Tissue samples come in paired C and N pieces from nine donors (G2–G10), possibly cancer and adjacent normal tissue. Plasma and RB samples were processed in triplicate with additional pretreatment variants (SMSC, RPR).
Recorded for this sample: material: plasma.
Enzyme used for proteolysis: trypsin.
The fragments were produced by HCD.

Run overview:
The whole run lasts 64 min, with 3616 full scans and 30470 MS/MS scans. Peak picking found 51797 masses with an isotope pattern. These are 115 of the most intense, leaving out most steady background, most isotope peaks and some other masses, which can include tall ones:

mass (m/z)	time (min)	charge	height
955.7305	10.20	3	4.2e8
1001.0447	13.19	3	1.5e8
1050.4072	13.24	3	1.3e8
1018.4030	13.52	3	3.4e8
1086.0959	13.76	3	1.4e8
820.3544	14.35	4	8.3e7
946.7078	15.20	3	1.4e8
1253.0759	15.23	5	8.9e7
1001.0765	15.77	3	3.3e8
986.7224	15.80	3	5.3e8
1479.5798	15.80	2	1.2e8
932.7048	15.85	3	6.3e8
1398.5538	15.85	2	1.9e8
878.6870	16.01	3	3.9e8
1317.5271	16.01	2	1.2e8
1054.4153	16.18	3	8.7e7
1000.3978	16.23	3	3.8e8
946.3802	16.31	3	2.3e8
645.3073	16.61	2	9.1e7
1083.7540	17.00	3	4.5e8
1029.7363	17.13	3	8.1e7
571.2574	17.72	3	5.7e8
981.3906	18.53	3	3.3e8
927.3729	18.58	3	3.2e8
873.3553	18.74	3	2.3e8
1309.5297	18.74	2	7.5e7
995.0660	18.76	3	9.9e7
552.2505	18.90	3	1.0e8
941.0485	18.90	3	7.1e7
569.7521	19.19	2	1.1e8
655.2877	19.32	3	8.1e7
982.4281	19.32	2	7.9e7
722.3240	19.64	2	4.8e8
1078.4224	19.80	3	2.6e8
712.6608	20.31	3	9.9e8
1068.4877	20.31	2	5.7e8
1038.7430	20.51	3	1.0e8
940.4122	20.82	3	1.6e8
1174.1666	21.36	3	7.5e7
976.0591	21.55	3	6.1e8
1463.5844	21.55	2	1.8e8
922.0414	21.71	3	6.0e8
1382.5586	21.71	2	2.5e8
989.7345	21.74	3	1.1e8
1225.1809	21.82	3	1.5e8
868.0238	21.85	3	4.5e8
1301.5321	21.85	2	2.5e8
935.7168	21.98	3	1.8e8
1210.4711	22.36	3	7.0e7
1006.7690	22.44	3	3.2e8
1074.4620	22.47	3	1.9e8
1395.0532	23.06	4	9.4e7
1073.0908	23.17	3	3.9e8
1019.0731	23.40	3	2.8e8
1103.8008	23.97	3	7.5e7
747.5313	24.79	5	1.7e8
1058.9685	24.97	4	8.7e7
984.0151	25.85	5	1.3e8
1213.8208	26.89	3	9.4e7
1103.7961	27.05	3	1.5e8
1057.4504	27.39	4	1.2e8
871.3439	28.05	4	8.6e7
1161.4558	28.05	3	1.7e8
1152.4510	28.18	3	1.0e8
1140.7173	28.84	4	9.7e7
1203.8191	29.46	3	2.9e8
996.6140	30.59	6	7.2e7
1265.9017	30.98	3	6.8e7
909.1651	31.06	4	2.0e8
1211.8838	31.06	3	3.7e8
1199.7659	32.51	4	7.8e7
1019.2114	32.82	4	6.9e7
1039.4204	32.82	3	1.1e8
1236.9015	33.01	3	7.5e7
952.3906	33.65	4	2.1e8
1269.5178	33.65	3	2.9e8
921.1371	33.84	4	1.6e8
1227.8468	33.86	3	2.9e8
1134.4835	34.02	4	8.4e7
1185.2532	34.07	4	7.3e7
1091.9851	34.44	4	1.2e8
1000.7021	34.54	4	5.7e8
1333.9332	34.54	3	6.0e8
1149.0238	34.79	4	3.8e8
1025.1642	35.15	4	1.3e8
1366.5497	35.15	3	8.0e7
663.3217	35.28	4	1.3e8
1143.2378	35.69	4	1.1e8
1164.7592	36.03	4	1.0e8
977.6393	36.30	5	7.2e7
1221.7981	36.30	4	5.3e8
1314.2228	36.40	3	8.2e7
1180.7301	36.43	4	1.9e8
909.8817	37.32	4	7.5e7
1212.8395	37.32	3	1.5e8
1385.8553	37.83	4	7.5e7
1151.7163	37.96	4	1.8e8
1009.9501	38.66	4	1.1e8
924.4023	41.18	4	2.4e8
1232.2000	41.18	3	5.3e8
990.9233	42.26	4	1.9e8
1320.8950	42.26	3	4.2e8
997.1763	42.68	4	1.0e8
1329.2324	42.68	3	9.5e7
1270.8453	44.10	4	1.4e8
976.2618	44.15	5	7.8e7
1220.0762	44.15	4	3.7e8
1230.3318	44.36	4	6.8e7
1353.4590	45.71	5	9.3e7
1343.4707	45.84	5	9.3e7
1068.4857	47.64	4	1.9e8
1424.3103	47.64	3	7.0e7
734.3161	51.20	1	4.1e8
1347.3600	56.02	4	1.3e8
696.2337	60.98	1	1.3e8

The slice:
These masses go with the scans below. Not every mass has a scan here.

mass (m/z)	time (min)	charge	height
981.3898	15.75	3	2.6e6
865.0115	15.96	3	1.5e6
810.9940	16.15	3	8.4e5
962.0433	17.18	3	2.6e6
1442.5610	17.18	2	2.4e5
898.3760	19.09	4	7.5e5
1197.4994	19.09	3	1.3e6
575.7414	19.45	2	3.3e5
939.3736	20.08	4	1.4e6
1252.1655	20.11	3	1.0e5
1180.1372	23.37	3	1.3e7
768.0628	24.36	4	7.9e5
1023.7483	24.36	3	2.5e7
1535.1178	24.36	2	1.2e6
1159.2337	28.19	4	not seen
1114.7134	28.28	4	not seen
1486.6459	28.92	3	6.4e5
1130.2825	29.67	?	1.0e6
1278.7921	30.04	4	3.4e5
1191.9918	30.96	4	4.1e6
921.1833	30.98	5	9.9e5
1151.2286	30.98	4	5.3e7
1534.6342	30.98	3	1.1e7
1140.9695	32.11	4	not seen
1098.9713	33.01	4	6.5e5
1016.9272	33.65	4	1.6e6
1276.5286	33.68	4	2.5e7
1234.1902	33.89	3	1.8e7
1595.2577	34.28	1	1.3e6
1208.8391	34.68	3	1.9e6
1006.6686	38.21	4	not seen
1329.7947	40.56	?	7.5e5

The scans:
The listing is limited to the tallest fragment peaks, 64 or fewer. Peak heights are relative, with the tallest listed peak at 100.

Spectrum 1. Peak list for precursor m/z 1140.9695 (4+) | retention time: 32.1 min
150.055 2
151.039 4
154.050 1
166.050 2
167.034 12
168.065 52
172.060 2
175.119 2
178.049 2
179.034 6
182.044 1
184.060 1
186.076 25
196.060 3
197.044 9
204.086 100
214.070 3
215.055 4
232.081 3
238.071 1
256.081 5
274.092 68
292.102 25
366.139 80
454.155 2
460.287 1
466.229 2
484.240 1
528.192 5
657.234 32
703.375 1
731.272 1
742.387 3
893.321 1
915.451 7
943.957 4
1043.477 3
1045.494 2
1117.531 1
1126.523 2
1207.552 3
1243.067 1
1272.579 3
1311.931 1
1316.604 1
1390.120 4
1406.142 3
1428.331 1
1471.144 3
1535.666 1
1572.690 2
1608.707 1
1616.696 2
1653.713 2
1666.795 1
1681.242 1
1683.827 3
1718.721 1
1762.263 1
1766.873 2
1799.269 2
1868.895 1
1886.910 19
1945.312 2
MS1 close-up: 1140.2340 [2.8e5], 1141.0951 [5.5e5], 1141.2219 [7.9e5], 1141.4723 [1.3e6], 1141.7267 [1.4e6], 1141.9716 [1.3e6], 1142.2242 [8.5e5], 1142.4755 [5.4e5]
Interpreted peaks: no assignments
Peptide: unidentified

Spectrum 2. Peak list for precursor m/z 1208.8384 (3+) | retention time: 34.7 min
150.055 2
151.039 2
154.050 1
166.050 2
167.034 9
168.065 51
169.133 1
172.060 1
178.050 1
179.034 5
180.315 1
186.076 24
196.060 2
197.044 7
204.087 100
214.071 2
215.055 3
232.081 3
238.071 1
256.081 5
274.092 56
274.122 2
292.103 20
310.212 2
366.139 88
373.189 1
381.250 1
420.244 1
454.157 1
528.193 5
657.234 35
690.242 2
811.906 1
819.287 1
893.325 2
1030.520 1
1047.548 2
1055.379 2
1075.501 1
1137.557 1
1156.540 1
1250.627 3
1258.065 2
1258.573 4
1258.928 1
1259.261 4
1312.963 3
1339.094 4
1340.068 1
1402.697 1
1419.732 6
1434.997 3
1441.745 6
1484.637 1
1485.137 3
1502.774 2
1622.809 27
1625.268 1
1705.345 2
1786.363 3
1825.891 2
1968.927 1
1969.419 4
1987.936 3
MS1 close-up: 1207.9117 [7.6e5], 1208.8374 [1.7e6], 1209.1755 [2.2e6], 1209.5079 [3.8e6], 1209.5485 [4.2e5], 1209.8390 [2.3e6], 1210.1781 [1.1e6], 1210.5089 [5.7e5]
Interpreted peaks: no assignments
Peptide: no confident match

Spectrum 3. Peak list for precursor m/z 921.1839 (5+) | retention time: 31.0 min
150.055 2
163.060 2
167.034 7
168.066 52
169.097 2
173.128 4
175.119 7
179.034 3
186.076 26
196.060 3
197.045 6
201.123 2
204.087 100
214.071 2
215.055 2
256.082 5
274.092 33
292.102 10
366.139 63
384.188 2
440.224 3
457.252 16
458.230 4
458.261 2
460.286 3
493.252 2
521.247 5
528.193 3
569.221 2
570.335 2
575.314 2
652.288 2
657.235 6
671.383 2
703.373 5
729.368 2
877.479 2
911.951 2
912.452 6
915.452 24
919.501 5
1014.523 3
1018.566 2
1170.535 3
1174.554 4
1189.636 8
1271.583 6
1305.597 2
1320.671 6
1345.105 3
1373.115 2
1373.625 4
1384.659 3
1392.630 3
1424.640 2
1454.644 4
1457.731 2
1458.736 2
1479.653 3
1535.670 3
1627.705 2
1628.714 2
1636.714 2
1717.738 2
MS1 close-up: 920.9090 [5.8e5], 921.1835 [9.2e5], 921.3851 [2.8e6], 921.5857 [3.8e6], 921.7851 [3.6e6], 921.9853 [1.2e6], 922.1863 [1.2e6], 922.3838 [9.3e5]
Interpreted peaks: y1 175.119 | y4 460.286 | y5 575.314 | y6 703.373 | y8 915.452 | y8++ 458.230 | y9 1014.523 | y10 1174.554 | y11 1305.597 | y12 1392.630 | y13 1479.653 | b13 1424.640 | b15 1636.714 | HexNAc-2H2O oxonium 168.066 | HexNAc-H2O oxonium 186.076 | HexNAc oxonium 204.087 | NeuAc-H2O oxonium 274.092 | NeuAc oxonium 292.102 | HexHexNAc oxonium 366.139 | Hex2HexNAc oxonium 528.193 | HexHexNAcNeuAc oxonium 657.235 | Y1++ 1271.583 | Y2++ 1373.115 | Y2++ isotope 1373.625
Peptide: GLTFQQNASSMC(cam)VPDQDTAIR with an N-glycan of about 2263 Da, composition not settled (fairly confident, 90%)

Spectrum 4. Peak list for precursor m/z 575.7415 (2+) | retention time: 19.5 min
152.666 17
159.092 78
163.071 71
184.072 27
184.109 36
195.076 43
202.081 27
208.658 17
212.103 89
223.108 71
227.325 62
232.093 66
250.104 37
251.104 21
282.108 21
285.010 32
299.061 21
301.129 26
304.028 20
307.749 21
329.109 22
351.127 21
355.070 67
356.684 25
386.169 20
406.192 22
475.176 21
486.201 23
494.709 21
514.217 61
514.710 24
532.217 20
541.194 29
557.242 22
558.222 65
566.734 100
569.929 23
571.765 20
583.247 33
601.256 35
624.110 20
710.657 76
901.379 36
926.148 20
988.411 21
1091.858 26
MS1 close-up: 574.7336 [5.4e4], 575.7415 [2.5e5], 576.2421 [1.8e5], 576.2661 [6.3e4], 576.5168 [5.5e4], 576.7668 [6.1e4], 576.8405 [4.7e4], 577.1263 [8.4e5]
Interpreted peaks: y2 163.071 | y3 250.104 | b2 212.103 | b4 386.169 | b7 601.256 | b9 901.379 | b10 988.411 | y3-H2O 232.093 | y5-H2O 532.217 | b2-NH3 195.076 | b3-NH3 282.108 | b7-H2O 583.247 | a2 184.109 | p-H2O++ 566.734 | int. NS-H2O 184.072 | int. NS 202.081 | int. WN 301.129 | immonium W 159.092
Peptide: NPSSAGSWNSGS (confident, 99%)

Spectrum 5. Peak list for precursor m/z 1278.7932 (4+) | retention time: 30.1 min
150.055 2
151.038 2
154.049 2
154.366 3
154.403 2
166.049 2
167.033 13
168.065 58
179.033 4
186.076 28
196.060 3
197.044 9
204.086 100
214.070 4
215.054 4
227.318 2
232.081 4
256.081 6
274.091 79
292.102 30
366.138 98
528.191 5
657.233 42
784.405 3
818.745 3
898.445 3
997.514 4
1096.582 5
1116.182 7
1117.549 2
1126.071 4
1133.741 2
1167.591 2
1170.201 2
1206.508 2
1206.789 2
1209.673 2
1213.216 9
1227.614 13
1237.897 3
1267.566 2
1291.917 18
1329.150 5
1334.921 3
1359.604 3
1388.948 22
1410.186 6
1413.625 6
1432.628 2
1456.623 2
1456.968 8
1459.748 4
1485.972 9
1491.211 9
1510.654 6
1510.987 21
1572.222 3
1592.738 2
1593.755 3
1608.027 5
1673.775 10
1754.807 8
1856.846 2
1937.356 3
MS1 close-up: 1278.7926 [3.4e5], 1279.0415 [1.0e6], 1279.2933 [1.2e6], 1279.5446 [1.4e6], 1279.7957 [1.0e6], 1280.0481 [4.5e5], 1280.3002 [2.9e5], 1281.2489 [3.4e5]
Interpreted peaks: y7 784.405 | y8 898.445 | y9 997.514 | y10 1096.582 | y11 1209.673 | y13 1459.748 | HexNAc-2H2O oxonium 168.065 | HexNAc-H2O oxonium 186.076 | HexNAc oxonium 204.086 | NeuAc-H2O oxonium 274.091 | NeuAc oxonium 292.102 | HexHexNAc oxonium 366.138 | Hex2HexNAc oxonium 528.191 | HexHexNAcNeuAc oxonium 657.233 | Y1+++ 818.745 | Y0++ 1126.071 | Y1++ 1227.614 | Y2++ 1329.150 | Y3++ 1410.186 | Y4++ 1491.211 | Y5++ 1572.222
Peptide: KEGYSN(HexNAc5Hex6NeuAc3)ISYIVVNHQGISSR (fairly confident, 90%)

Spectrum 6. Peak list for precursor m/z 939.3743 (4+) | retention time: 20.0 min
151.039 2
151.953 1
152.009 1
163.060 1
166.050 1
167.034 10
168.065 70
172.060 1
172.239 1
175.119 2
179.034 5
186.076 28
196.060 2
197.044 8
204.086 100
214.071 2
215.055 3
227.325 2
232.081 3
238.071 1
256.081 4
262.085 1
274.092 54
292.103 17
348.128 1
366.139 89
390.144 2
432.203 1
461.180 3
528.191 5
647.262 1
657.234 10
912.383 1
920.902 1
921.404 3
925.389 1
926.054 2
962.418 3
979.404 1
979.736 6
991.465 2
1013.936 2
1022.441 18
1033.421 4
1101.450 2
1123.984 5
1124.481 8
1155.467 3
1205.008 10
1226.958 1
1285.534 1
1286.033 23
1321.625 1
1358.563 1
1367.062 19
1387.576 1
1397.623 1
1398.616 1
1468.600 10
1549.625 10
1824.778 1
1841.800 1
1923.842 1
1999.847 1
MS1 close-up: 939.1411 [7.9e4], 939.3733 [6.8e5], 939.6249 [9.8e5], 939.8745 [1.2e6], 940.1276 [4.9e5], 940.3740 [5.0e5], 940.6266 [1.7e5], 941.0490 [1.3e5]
Interpreted peaks: y1 175.119 | b2 262.085 | b3 390.144 | b4 461.180 | b5 647.262 | HexNAc-2H2O oxonium 168.065 | HexNAc-H2O oxonium 186.076 | HexNAc oxonium 204.086 | NeuAc-H2O oxonium 274.092 | NeuAc oxonium 292.103 | HexHexNAc oxonium 366.139 | Hex2HexNAc oxonium 528.191 | HexHexNAcNeuAc oxonium 657.234 | Y0++ 920.902 | Y1++ 1022.441 | Y2++ 1123.984 | Y3++ 1205.008 | Y4++ 1286.033 | Y5++ 1367.062 | Y2++ isotope 1124.481
Peptide: TC(cam)QAWSSMTPHQHN(HexNAc4Hex5NeuAc1)R (fairly confident, 90%)

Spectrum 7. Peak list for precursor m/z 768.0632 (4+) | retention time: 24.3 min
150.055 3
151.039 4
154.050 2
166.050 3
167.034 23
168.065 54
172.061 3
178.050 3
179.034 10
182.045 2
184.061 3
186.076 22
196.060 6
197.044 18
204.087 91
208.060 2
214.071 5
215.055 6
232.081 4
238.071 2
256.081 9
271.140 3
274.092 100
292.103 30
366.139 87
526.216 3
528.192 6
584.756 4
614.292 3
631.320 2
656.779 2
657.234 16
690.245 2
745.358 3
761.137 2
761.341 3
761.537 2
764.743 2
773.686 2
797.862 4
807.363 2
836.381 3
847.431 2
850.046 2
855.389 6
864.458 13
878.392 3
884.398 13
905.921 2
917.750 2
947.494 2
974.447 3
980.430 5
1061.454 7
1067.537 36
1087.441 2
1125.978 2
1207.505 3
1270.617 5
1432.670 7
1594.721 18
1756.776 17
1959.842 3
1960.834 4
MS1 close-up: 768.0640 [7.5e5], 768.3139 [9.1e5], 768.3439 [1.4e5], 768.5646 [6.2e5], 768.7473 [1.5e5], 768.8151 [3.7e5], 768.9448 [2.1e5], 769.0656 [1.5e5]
Interpreted peaks: b3 271.140 | b6 631.320 | b6-NH3 614.292 | HexNAc-2H2O oxonium 168.065 | HexNAc-H2O oxonium 186.076 | HexNAc oxonium 204.087 | NeuAc-H2O oxonium 274.092 | NeuAc oxonium 292.103 | HexHexNAc oxonium 366.139 | Hex2HexNAc oxonium 528.192 | HexHexNAcNeuAc oxonium 657.234 | Y4++ 797.862 | Y0 864.458 | Y1 1067.537 | Y2 1270.617 | Y3 1432.670 | Y4 1594.721 | Y5 1756.776
Peptide: GVNFN(HexNAc4Hex5NeuAc2)VSK (fairly confident, 90%)

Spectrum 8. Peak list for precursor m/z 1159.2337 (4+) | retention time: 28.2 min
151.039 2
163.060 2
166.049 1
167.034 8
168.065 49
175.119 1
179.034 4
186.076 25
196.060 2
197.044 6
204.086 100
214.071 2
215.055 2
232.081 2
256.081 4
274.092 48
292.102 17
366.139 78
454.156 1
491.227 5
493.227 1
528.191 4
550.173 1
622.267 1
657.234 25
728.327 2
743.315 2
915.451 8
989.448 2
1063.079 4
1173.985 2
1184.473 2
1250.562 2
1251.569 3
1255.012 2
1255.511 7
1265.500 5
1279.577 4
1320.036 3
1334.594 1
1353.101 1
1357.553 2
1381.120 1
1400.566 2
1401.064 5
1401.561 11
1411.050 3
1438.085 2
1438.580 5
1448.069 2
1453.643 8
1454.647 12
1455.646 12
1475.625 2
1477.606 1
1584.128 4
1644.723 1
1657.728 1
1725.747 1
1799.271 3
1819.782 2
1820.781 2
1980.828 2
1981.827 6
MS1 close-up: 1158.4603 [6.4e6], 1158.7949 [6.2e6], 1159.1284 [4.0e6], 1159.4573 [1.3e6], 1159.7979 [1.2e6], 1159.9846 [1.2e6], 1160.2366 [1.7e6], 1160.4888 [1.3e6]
Interpreted peaks: no assignments
Peptide: no confident match

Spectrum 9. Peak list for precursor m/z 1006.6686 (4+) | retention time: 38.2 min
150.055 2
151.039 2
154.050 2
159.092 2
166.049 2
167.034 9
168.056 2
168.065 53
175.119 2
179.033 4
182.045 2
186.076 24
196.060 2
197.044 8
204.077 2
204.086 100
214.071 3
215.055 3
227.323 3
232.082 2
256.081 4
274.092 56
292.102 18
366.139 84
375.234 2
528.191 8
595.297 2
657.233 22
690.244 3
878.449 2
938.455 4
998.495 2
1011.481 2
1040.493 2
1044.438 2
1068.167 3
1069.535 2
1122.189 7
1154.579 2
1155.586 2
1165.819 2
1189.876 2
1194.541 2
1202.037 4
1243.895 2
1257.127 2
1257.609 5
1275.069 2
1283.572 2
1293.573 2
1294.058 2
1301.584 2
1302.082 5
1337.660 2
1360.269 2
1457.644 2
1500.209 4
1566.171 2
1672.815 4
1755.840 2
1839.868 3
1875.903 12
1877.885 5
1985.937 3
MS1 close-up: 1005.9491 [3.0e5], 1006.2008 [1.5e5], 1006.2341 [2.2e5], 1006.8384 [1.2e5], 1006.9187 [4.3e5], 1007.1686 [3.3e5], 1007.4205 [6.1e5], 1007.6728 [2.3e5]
Interpreted peaks: y1 175.119 | y3 375.234 | y8 998.495 | y9 1069.535 | y11 1257.609 | b11-NH3 1194.541 | HexNAc-2H2O oxonium 168.065 | HexNAc-H2O oxonium 186.076 | HexNAc oxonium 204.086 | NeuAc-H2O oxonium 274.092 | NeuAc oxonium 292.102 | HexHexNAc oxonium 366.139 | Hex2HexNAc oxonium 528.191 | HexHexNAcNeuAc oxonium 657.233 | Y1++ 938.455 | Y1+Fuc++ 1011.481 | Y4++ 1202.037 | Y0 1672.815 | Y1 1875.903
Peptide: N(HexNAc4Hex5Fuc1NeuAc2)TSISTAYMELSSLR (fairly confident, 90%)

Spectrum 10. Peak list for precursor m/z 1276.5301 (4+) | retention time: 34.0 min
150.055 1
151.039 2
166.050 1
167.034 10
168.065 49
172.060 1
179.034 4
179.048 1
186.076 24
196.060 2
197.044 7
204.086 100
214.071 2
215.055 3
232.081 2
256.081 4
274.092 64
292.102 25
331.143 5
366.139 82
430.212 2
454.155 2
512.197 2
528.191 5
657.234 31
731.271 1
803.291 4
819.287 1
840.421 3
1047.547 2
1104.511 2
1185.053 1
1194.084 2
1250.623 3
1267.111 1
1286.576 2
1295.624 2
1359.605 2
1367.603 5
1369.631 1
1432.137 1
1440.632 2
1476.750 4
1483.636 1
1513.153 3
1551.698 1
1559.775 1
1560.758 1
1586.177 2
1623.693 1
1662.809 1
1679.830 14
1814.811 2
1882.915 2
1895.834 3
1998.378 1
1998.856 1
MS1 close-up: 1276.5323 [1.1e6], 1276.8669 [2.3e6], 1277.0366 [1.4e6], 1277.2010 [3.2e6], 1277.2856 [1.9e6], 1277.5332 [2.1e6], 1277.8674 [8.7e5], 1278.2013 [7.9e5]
Interpreted peaks: no assignments
Peptide: not identified

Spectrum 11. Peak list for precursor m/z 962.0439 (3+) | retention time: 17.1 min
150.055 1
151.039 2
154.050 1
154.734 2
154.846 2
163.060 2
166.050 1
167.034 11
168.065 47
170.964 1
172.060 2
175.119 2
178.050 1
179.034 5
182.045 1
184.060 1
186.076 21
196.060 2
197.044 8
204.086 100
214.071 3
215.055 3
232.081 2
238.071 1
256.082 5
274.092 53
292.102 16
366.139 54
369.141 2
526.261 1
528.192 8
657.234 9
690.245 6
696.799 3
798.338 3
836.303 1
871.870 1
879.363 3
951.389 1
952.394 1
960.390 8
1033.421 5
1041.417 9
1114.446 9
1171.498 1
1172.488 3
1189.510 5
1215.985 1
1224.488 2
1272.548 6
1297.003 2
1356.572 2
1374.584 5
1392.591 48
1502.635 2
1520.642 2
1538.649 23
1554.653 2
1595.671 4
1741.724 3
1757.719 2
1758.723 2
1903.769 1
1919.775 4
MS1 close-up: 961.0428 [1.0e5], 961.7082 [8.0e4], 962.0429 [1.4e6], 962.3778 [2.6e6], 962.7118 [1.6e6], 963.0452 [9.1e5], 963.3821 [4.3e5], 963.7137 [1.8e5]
Interpreted peaks: y1 175.119 | y4 526.261 | b3-H2O 369.141 | HexNAc-2H2O oxonium 168.065 | HexNAc-H2O oxonium 186.076 | HexNAc oxonium 204.086 | NeuAc-H2O oxonium 274.092 | NeuAc oxonium 292.102 | HexHexNAc oxonium 366.139 | Hex2HexNAc oxonium 528.192 | HexHexNAcNeuAc oxonium 657.234 | Y1++ 696.799 | Y2++ 798.338 | Y3++ 879.363 | Y4++ 960.390 | Y5++ 1041.417 | Y0 1189.510 | Y1 1392.591 | Y1+Fuc 1538.649 | Y2 1595.671 | Y2+Fuc 1741.724 | Y3 1757.719 | Y4 1919.775 | Y3 isotope 1758.723
Peptide: EEQYN(HexNAc3Hex4Fuc1NeuAc1)STYR (fairly confident, 90%)

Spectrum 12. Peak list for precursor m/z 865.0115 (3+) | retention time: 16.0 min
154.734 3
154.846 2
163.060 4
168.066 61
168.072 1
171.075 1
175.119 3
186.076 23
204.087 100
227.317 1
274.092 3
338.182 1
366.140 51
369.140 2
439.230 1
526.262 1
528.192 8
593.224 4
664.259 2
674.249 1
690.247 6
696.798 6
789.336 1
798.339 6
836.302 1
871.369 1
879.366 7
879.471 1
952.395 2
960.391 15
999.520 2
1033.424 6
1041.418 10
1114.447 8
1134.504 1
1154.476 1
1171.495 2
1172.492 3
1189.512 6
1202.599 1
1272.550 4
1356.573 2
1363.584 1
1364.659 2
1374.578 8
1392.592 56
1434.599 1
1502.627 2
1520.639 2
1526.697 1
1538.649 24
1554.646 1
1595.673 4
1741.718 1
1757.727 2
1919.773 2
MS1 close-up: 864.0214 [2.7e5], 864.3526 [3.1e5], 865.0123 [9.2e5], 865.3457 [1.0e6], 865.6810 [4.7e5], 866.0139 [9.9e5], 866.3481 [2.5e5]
Interpreted peaks: y1 175.119 | y2 338.182 | y3 439.230 | y4 526.262 | b5 664.259 | b3-H2O 369.140 | HexNAc-2H2O oxonium 168.066 | HexNAc-H2O oxonium 186.076 | HexNAc oxonium 204.087 | HexHexNAc oxonium 366.140 | Hex2HexNAc oxonium 528.192 | Y1++ 696.798 | Y2++ 798.339 | Y2+Fuc++ 871.369 | Y3++ 879.366 | Y4++ 960.391 | Y5++ 1041.418 | Y0 1189.512 | Y1 1392.592 | Y1+Fuc 1538.649 | Y2 1595.673 | Y2+Fuc 1741.718 | Y3 1757.727 | Y4 1919.773
Peptide: EEQYN(HexNAc3Hex4Fuc1)STYR (fairly confident, 90%)

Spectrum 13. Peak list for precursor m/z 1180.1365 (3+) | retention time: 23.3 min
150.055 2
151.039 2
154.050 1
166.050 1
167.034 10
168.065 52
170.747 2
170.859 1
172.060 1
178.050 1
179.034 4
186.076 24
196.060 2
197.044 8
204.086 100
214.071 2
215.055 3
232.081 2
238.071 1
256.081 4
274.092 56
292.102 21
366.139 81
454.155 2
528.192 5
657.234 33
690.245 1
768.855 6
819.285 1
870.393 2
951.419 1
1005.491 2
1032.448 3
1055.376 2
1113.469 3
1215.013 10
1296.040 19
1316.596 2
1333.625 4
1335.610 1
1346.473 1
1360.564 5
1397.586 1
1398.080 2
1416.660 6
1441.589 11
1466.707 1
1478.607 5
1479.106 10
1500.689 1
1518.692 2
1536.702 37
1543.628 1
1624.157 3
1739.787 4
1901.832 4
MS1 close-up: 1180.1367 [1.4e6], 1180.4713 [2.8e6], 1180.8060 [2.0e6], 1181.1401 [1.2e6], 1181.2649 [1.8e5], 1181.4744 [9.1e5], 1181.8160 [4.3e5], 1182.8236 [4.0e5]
Interpreted peaks: no assignments
Peptide: not identified

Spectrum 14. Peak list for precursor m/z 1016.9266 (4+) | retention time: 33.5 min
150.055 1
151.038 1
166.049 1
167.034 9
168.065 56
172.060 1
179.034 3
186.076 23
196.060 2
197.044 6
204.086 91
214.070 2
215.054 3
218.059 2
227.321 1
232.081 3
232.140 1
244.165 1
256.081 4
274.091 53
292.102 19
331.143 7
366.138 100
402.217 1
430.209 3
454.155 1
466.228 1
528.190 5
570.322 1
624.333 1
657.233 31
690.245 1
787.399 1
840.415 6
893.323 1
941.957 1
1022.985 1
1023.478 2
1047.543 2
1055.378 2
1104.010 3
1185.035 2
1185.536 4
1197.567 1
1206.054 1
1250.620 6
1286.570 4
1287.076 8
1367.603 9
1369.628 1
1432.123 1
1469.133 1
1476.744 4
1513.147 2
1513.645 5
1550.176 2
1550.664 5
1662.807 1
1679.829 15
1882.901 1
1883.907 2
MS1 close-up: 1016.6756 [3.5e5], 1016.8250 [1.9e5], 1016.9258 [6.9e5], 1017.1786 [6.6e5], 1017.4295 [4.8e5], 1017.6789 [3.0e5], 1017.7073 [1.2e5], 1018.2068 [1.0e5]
Interpreted peaks: y9 1047.543 | b2 218.059 | b3 331.143 | b4 430.209 | a4 402.217 | HexNAc-2H2O oxonium 168.065 | HexNAc-H2O oxonium 186.076 | HexNAc oxonium 204.086 | HexHexNAc oxonium 366.138 | Hex2HexNAc oxonium 528.190 | Y1++ 840.415 | Y2++ 941.957 | Y3++ 1022.985 | Y4++ 1104.010 | Y5++ 1185.035 | Y0 1476.744 | Y1 1679.829 | Y2 1882.901 | int. PVLAEN 624.333 | Y3++ isotope 1023.478 | Y5++ isotope 1185.536 | Y2 isotope 1883.907
Peptide: C(cam)GLVPVLAENYNK carrying about 2588 Da of N-glycan of unsettled composition (fairly confident, 90%)

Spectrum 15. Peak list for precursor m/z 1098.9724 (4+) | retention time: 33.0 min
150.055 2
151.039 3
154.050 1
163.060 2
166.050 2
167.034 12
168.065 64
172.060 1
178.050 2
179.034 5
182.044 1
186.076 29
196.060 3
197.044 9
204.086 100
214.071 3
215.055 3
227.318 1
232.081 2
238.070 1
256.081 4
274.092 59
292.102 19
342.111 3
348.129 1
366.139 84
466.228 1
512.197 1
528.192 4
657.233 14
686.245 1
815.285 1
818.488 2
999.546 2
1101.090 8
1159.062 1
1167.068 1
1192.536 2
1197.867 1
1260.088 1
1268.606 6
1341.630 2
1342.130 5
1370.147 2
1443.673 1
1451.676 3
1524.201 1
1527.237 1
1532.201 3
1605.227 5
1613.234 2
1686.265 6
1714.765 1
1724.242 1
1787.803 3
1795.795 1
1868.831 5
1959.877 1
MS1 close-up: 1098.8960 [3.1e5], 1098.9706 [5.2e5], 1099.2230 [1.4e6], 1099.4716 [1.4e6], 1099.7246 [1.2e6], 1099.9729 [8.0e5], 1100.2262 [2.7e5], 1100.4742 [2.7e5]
Interpreted peaks: no assignments
Peptide: unknown

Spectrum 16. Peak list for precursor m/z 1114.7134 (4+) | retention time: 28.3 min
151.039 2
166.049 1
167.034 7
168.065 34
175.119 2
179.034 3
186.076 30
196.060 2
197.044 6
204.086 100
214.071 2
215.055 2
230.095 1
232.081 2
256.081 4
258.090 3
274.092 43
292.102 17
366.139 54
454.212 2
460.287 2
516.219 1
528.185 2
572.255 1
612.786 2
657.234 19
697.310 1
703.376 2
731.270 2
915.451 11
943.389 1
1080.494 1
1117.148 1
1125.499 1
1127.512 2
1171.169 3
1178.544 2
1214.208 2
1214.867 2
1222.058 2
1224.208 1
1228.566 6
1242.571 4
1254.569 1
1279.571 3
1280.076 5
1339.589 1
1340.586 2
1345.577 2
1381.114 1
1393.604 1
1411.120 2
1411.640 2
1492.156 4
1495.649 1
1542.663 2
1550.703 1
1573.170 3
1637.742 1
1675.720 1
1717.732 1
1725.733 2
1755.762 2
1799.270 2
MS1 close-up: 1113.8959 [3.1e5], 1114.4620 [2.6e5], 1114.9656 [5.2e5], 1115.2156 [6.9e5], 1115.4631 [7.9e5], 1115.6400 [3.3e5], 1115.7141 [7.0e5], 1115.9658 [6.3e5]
Interpreted peaks: y1 175.119 | y4 460.287 | y6 703.376 | y8 915.451 | y13 1495.649 | HexNAc-2H2O oxonium 168.065 | HexNAc-H2O oxonium 186.076 | HexNAc oxonium 204.086 | NeuAc-H2O oxonium 274.092 | NeuAc oxonium 292.102 | HexHexNAc oxonium 366.139 | HexHexNAcNeuAc oxonium 657.234 | Y1++ 1279.571 | Y2++ 1381.114 | Y1++ isotope 1280.076
Peptide: GLTFQQNASSM(ox)C(cam)VPDQDTAIR plus an N-glycan near 2101 Da; its composition is open (fairly confident, 90%)

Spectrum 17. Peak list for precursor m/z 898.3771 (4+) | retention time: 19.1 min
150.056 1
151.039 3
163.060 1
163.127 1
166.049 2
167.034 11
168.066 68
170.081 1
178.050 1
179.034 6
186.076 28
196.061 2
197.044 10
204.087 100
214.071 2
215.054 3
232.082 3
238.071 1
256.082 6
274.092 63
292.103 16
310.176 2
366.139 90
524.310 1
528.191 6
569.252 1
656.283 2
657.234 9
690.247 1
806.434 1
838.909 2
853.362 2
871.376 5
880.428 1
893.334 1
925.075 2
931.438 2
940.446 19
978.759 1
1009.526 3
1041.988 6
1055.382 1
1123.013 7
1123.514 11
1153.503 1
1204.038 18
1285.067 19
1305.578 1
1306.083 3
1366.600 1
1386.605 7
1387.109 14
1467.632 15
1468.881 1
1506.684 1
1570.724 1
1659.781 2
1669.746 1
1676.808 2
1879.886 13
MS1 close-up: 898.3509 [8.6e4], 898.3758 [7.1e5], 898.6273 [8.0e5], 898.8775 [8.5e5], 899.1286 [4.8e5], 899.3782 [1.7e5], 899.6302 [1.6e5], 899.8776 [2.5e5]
Interpreted peaks: y2 310.176 | y4 524.310 | y7 806.434 | b5 569.252 | b6 656.283 | b8 871.376 | b11 1153.503 | b8-H2O 853.362 | HexNAc-2H2O oxonium 168.066 | HexNAc-H2O oxonium 186.076 | HexNAc oxonium 204.087 | NeuAc-H2O oxonium 274.092 | NeuAc oxonium 292.103 | HexHexNAc oxonium 366.139 | Hex2HexNAc oxonium 528.191 | HexHexNAcNeuAc oxonium 657.234 | Y0++ 838.909 | Y1++ 940.446 | Y2++ 1041.988 | Y3++ 1123.013 | Y4++ 1204.038 | Y5++ 1285.067 | Y0 1676.808 | Y1 1879.886 | Y3++ isotope 1123.514
Peptide: VTAC(cam)HSSQPN(HexNAc4Hex5NeuAc1)ATLYK (fairly confident, 90%)

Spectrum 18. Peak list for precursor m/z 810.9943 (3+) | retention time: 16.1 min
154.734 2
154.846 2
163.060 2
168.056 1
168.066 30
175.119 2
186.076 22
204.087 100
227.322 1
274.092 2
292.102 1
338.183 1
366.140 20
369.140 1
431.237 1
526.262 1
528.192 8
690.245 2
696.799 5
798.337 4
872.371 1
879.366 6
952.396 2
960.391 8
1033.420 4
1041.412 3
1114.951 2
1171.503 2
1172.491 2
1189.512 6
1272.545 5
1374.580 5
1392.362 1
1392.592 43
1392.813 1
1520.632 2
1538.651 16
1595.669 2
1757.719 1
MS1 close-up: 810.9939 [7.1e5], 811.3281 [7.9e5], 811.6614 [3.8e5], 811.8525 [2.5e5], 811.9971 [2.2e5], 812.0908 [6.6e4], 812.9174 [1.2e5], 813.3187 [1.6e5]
Interpreted peaks: y1 175.119 | y2 338.183 | y4 526.262 | b3-H2O 369.140 | HexNAc-2H2O oxonium 168.066 | HexNAc-H2O oxonium 186.076 | HexNAc oxonium 204.087 | HexHexNAc oxonium 366.140 | Hex2HexNAc oxonium 528.192 | Y1++ 696.799 | Y2++ 798.337 | Y3++ 879.366 | Y4++ 960.391 | Y5++ 1041.412 | Y0 1189.512 | Y1 1392.592 | Y1+Fuc 1538.651 | Y2 1595.669 | Y3 1757.719
Peptide: EEQYNSTYR with an N-glycan of about 1241 Da, composition not settled (fairly confident, 90%)

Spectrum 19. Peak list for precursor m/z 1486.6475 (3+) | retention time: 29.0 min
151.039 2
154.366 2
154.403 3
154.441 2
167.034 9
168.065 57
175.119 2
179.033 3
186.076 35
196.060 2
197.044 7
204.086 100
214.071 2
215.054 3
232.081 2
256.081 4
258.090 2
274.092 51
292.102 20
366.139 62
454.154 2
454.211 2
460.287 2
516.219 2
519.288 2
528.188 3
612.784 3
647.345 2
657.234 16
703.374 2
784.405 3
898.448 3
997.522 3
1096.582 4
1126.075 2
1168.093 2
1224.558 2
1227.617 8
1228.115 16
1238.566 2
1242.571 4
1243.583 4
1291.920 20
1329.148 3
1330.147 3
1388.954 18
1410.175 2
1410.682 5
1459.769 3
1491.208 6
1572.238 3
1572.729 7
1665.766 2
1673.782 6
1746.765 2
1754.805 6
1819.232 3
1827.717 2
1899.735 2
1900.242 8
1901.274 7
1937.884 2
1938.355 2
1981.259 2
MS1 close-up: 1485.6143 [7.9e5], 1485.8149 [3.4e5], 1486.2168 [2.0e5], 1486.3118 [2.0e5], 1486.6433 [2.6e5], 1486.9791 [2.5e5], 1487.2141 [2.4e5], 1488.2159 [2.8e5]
Interpreted peaks: y1 175.119 | y5 519.288 | y6 647.345 | y7 784.405 | y8 898.448 | y9 997.522 | y10 1096.582 | y13 1459.769 | HexNAc-2H2O oxonium 168.065 | HexNAc-H2O oxonium 186.076 | HexNAc oxonium 204.086 | NeuAc-H2O oxonium 274.092 | NeuAc oxonium 292.102 | HexHexNAc oxonium 366.139 | Hex2HexNAc oxonium 528.188 | HexHexNAcNeuAc oxonium 657.234 | Y0++ 1126.075 | Y1++ 1227.617 | Y2++ 1329.148 | Y3++ 1410.175 | Y4++ 1491.208 | Y5++ 1572.238 | Y1++ isotope 1228.115 | Y3++ isotope 1410.682 | Y5++ isotope 1572.729
Peptide: KEGYSN(HexNAc4Hex5NeuAc2)ISYIVVNHQGISSR as its M+2 isotope (fairly confident, 90%)

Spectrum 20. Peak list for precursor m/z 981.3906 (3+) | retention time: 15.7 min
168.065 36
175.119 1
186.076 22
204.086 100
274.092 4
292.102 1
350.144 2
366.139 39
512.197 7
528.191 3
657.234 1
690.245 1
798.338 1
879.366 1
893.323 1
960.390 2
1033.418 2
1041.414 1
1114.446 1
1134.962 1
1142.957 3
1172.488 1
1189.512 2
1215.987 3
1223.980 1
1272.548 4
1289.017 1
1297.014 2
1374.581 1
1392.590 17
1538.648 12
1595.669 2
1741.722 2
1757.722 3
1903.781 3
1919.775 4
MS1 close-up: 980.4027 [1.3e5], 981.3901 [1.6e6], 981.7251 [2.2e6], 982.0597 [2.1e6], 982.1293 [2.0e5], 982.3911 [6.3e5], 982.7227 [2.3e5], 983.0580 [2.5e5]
Interpreted peaks: no assignments
Peptide: unknown

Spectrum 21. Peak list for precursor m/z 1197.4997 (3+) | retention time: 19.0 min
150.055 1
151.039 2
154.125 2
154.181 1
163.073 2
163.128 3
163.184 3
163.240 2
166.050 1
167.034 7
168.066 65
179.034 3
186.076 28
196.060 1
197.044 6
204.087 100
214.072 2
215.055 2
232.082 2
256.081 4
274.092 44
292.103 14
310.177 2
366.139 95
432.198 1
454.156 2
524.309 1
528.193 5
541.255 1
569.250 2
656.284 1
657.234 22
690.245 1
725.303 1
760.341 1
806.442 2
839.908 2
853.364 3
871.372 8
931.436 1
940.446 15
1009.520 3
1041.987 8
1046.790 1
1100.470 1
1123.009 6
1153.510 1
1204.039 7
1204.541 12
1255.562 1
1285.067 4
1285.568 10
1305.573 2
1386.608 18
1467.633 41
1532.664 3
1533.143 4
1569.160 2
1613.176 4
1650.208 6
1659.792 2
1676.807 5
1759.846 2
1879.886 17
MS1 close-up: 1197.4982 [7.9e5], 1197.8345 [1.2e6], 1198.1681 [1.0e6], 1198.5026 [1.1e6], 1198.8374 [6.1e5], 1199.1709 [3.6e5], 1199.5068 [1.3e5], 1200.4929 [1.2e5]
Interpreted peaks: y2 310.177 | y4 524.309 | y7 806.442 | b5 569.250 | b6 656.284 | b8 871.372 | b11 1153.510 | b7-H2O 725.303 | b8-H2O 853.364 | a5 541.255 | HexNAc-2H2O oxonium 168.066 | HexNAc-H2O oxonium 186.076 | HexNAc oxonium 204.087 | NeuAc-H2O oxonium 274.092 | NeuAc oxonium 292.103 | HexHexNAc oxonium 366.139 | Hex2HexNAc oxonium 528.193 | HexHexNAcNeuAc oxonium 657.234 | Y1++ 940.446 | Y2++ 1041.987 | Y3++ 1123.009 | Y4++ 1204.039 | Y5++ 1285.067 | Y0 1676.807 | Y1 1879.886 | Y4++ isotope 1204.541 | Y5++ isotope 1285.568
Peptide: VTAC(cam)HSSQPN(HexNAc4Hex5NeuAc1)ATLYK (fairly confident, 90%)

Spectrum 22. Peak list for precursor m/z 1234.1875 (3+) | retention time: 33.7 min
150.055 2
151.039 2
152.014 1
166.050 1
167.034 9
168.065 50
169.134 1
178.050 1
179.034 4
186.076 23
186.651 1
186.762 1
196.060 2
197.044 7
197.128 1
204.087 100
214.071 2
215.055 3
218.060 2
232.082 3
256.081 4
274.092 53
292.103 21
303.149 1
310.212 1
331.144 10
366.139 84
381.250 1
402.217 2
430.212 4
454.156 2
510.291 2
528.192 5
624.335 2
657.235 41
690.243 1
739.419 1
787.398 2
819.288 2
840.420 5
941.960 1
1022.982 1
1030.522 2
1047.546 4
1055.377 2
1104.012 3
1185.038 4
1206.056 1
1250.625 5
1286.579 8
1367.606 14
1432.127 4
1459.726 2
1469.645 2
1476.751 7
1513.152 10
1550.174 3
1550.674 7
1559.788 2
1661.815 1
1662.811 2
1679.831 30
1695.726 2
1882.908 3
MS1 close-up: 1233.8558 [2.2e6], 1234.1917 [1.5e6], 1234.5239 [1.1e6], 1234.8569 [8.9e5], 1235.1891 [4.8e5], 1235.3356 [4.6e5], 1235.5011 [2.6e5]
Interpreted peaks: y9 1047.546 | b2 218.060 | b3 331.144 | b4 430.212 | b7 739.419 | y9-NH3 1030.522 | a3 303.149 | a4 402.217 | HexNAc-2H2O oxonium 168.065 | HexNAc-H2O oxonium 186.076 | HexNAc oxonium 204.087 | HexHexNAc oxonium 366.139 | Hex2HexNAc oxonium 528.192 | Y1++ 840.420 | Y2++ 941.960 | Y3++ 1022.982 | Y4++ 1104.012 | Y5++ 1185.038 | Y0 1476.751 | Y1 1679.831 | Y2 1882.908 | int. VP-CO 169.134 | int. VP 197.128 | int. LVP 310.212 | int. PVLA 381.250 | int. PVLAE 510.291 | int. PVLAEN 624.335
Peptide: C(cam)GLVPVLAENYNK, glycosylated (about 2223 Da of glycan, composition uncertain), taking the precursor as the M+1 isotope peak (fairly confident, 90%)

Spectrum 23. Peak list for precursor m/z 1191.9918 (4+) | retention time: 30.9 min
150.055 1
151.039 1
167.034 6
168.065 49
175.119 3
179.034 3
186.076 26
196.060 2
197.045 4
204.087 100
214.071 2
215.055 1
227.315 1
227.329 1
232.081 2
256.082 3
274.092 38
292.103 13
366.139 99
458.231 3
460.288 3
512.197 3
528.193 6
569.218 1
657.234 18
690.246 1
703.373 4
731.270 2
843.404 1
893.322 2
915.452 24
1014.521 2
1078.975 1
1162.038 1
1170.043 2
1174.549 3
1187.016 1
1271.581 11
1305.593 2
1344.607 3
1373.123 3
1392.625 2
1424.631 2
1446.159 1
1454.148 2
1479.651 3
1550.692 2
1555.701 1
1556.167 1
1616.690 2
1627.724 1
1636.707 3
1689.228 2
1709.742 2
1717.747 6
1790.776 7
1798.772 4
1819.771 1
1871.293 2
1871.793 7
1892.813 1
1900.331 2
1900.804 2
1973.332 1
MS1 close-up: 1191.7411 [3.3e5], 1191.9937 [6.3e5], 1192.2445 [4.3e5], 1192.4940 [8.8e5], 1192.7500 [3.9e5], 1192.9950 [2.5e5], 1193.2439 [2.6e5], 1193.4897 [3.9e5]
Interpreted peaks: y1 175.119 | y4 460.288 | y6 703.373 | y8 915.452 | y8++ 458.231 | y9 1014.521 | y10 1174.549 | y11 1305.593 | y12 1392.625 | y13 1479.651 | y14 1550.692 | b13 1424.631 | b15 1636.707 | b8-NH3 843.404 | HexNAc-2H2O oxonium 168.065 | HexNAc-H2O oxonium 186.076 | HexNAc oxonium 204.087 | NeuAc-H2O oxonium 274.092 | NeuAc oxonium 292.103 | HexHexNAc oxonium 366.139 | HexHexNAcFuc oxonium 512.197 | Hex2HexNAc oxonium 528.193 | HexHexNAcNeuAc oxonium 657.234 | Y0++ 1170.043 | Y1++ 1271.581 | Y1+Fuc++ 1344.607 | Y2++ 1373.123 | Y2+Fuc++ 1446.159 | Y3++ 1454.148
Peptide: GLTFQQN(HexNAc5Hex6Fuc1NeuAc1)ASSMC(cam)VPDQDTAIR as its M+1 isotope (fairly confident, 90%)

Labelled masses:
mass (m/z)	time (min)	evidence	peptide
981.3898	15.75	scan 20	unknown
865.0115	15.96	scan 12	EEQYN(HexNAc3Hex4Fuc1)STYR
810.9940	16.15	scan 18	EEQYNSTYR plus an N-glycan near 1241 Da; its composition is open
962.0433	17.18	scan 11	EEQYN(HexNAc3Hex4Fuc1NeuAc1)STYR
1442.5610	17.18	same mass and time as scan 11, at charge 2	EEQYN(HexNAc3Hex4Fuc1NeuAc1)STYR
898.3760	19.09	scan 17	VTAC(cam)HSSQPN(HexNAc4Hex5NeuAc1)ATLYK
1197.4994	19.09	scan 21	VTAC(cam)HSSQPN(HexNAc4Hex5NeuAc1)ATLYK
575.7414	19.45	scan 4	NPSSAGSWNSGS
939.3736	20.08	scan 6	TC(cam)QAWSSMTPHQHN(HexNAc4Hex5NeuAc1)R
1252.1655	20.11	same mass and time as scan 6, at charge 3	TC(cam)QAWSSMTPHQHN(HexNAc4Hex5NeuAc1)R
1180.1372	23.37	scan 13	unknown
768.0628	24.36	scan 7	GVNFN(HexNAc4Hex5NeuAc2)VSK
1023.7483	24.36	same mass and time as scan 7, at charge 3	GVNFN(HexNAc4Hex5NeuAc2)VSK
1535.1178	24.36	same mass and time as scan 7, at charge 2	GVNFN(HexNAc4Hex5NeuAc2)VSK
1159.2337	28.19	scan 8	unknown
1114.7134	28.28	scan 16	GLTFQQNASSM(ox)C(cam)VPDQDTAIR, glycosylated (about 2101 Da of glycan, composition uncertain)
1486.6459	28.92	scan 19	KEGYSN(HexNAc4Hex5NeuAc2)ISYIVVNHQGISSR as its M+2 isotope
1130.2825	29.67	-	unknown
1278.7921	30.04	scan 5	KEGYSN(HexNAc5Hex6NeuAc3)ISYIVVNHQGISSR
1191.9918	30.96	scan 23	GLTFQQN(HexNAc5Hex6Fuc1NeuAc1)ASSMC(cam)VPDQDTAIR as its M+1 isotope
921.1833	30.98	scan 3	GLTFQQNASSMC(cam)VPDQDTAIR carrying about 2263 Da of N-glycan of unsettled composition
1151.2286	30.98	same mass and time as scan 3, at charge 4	GLTFQQNASSMC(cam)VPDQDTAIR, glycosylated (about 2263 Da of glycan, composition uncertain)
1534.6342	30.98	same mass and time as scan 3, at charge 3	GLTFQQNASSMC(cam)VPDQDTAIR with an N-glycan of about 2263 Da, composition not settled
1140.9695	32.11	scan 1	unknown
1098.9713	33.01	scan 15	unknown
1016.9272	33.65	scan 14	C(cam)GLVPVLAENYNK carrying about 2588 Da of N-glycan of unsettled composition
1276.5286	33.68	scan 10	unknown
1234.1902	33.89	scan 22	C(cam)GLVPVLAENYNK carrying about 2223 Da of N-glycan of unsettled composition, taking the precursor as the M+1 isotope peak
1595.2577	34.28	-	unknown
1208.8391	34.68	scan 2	unknown
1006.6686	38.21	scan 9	N(HexNAc4Hex5Fuc1NeuAc2)TSISTAYMELSSLR
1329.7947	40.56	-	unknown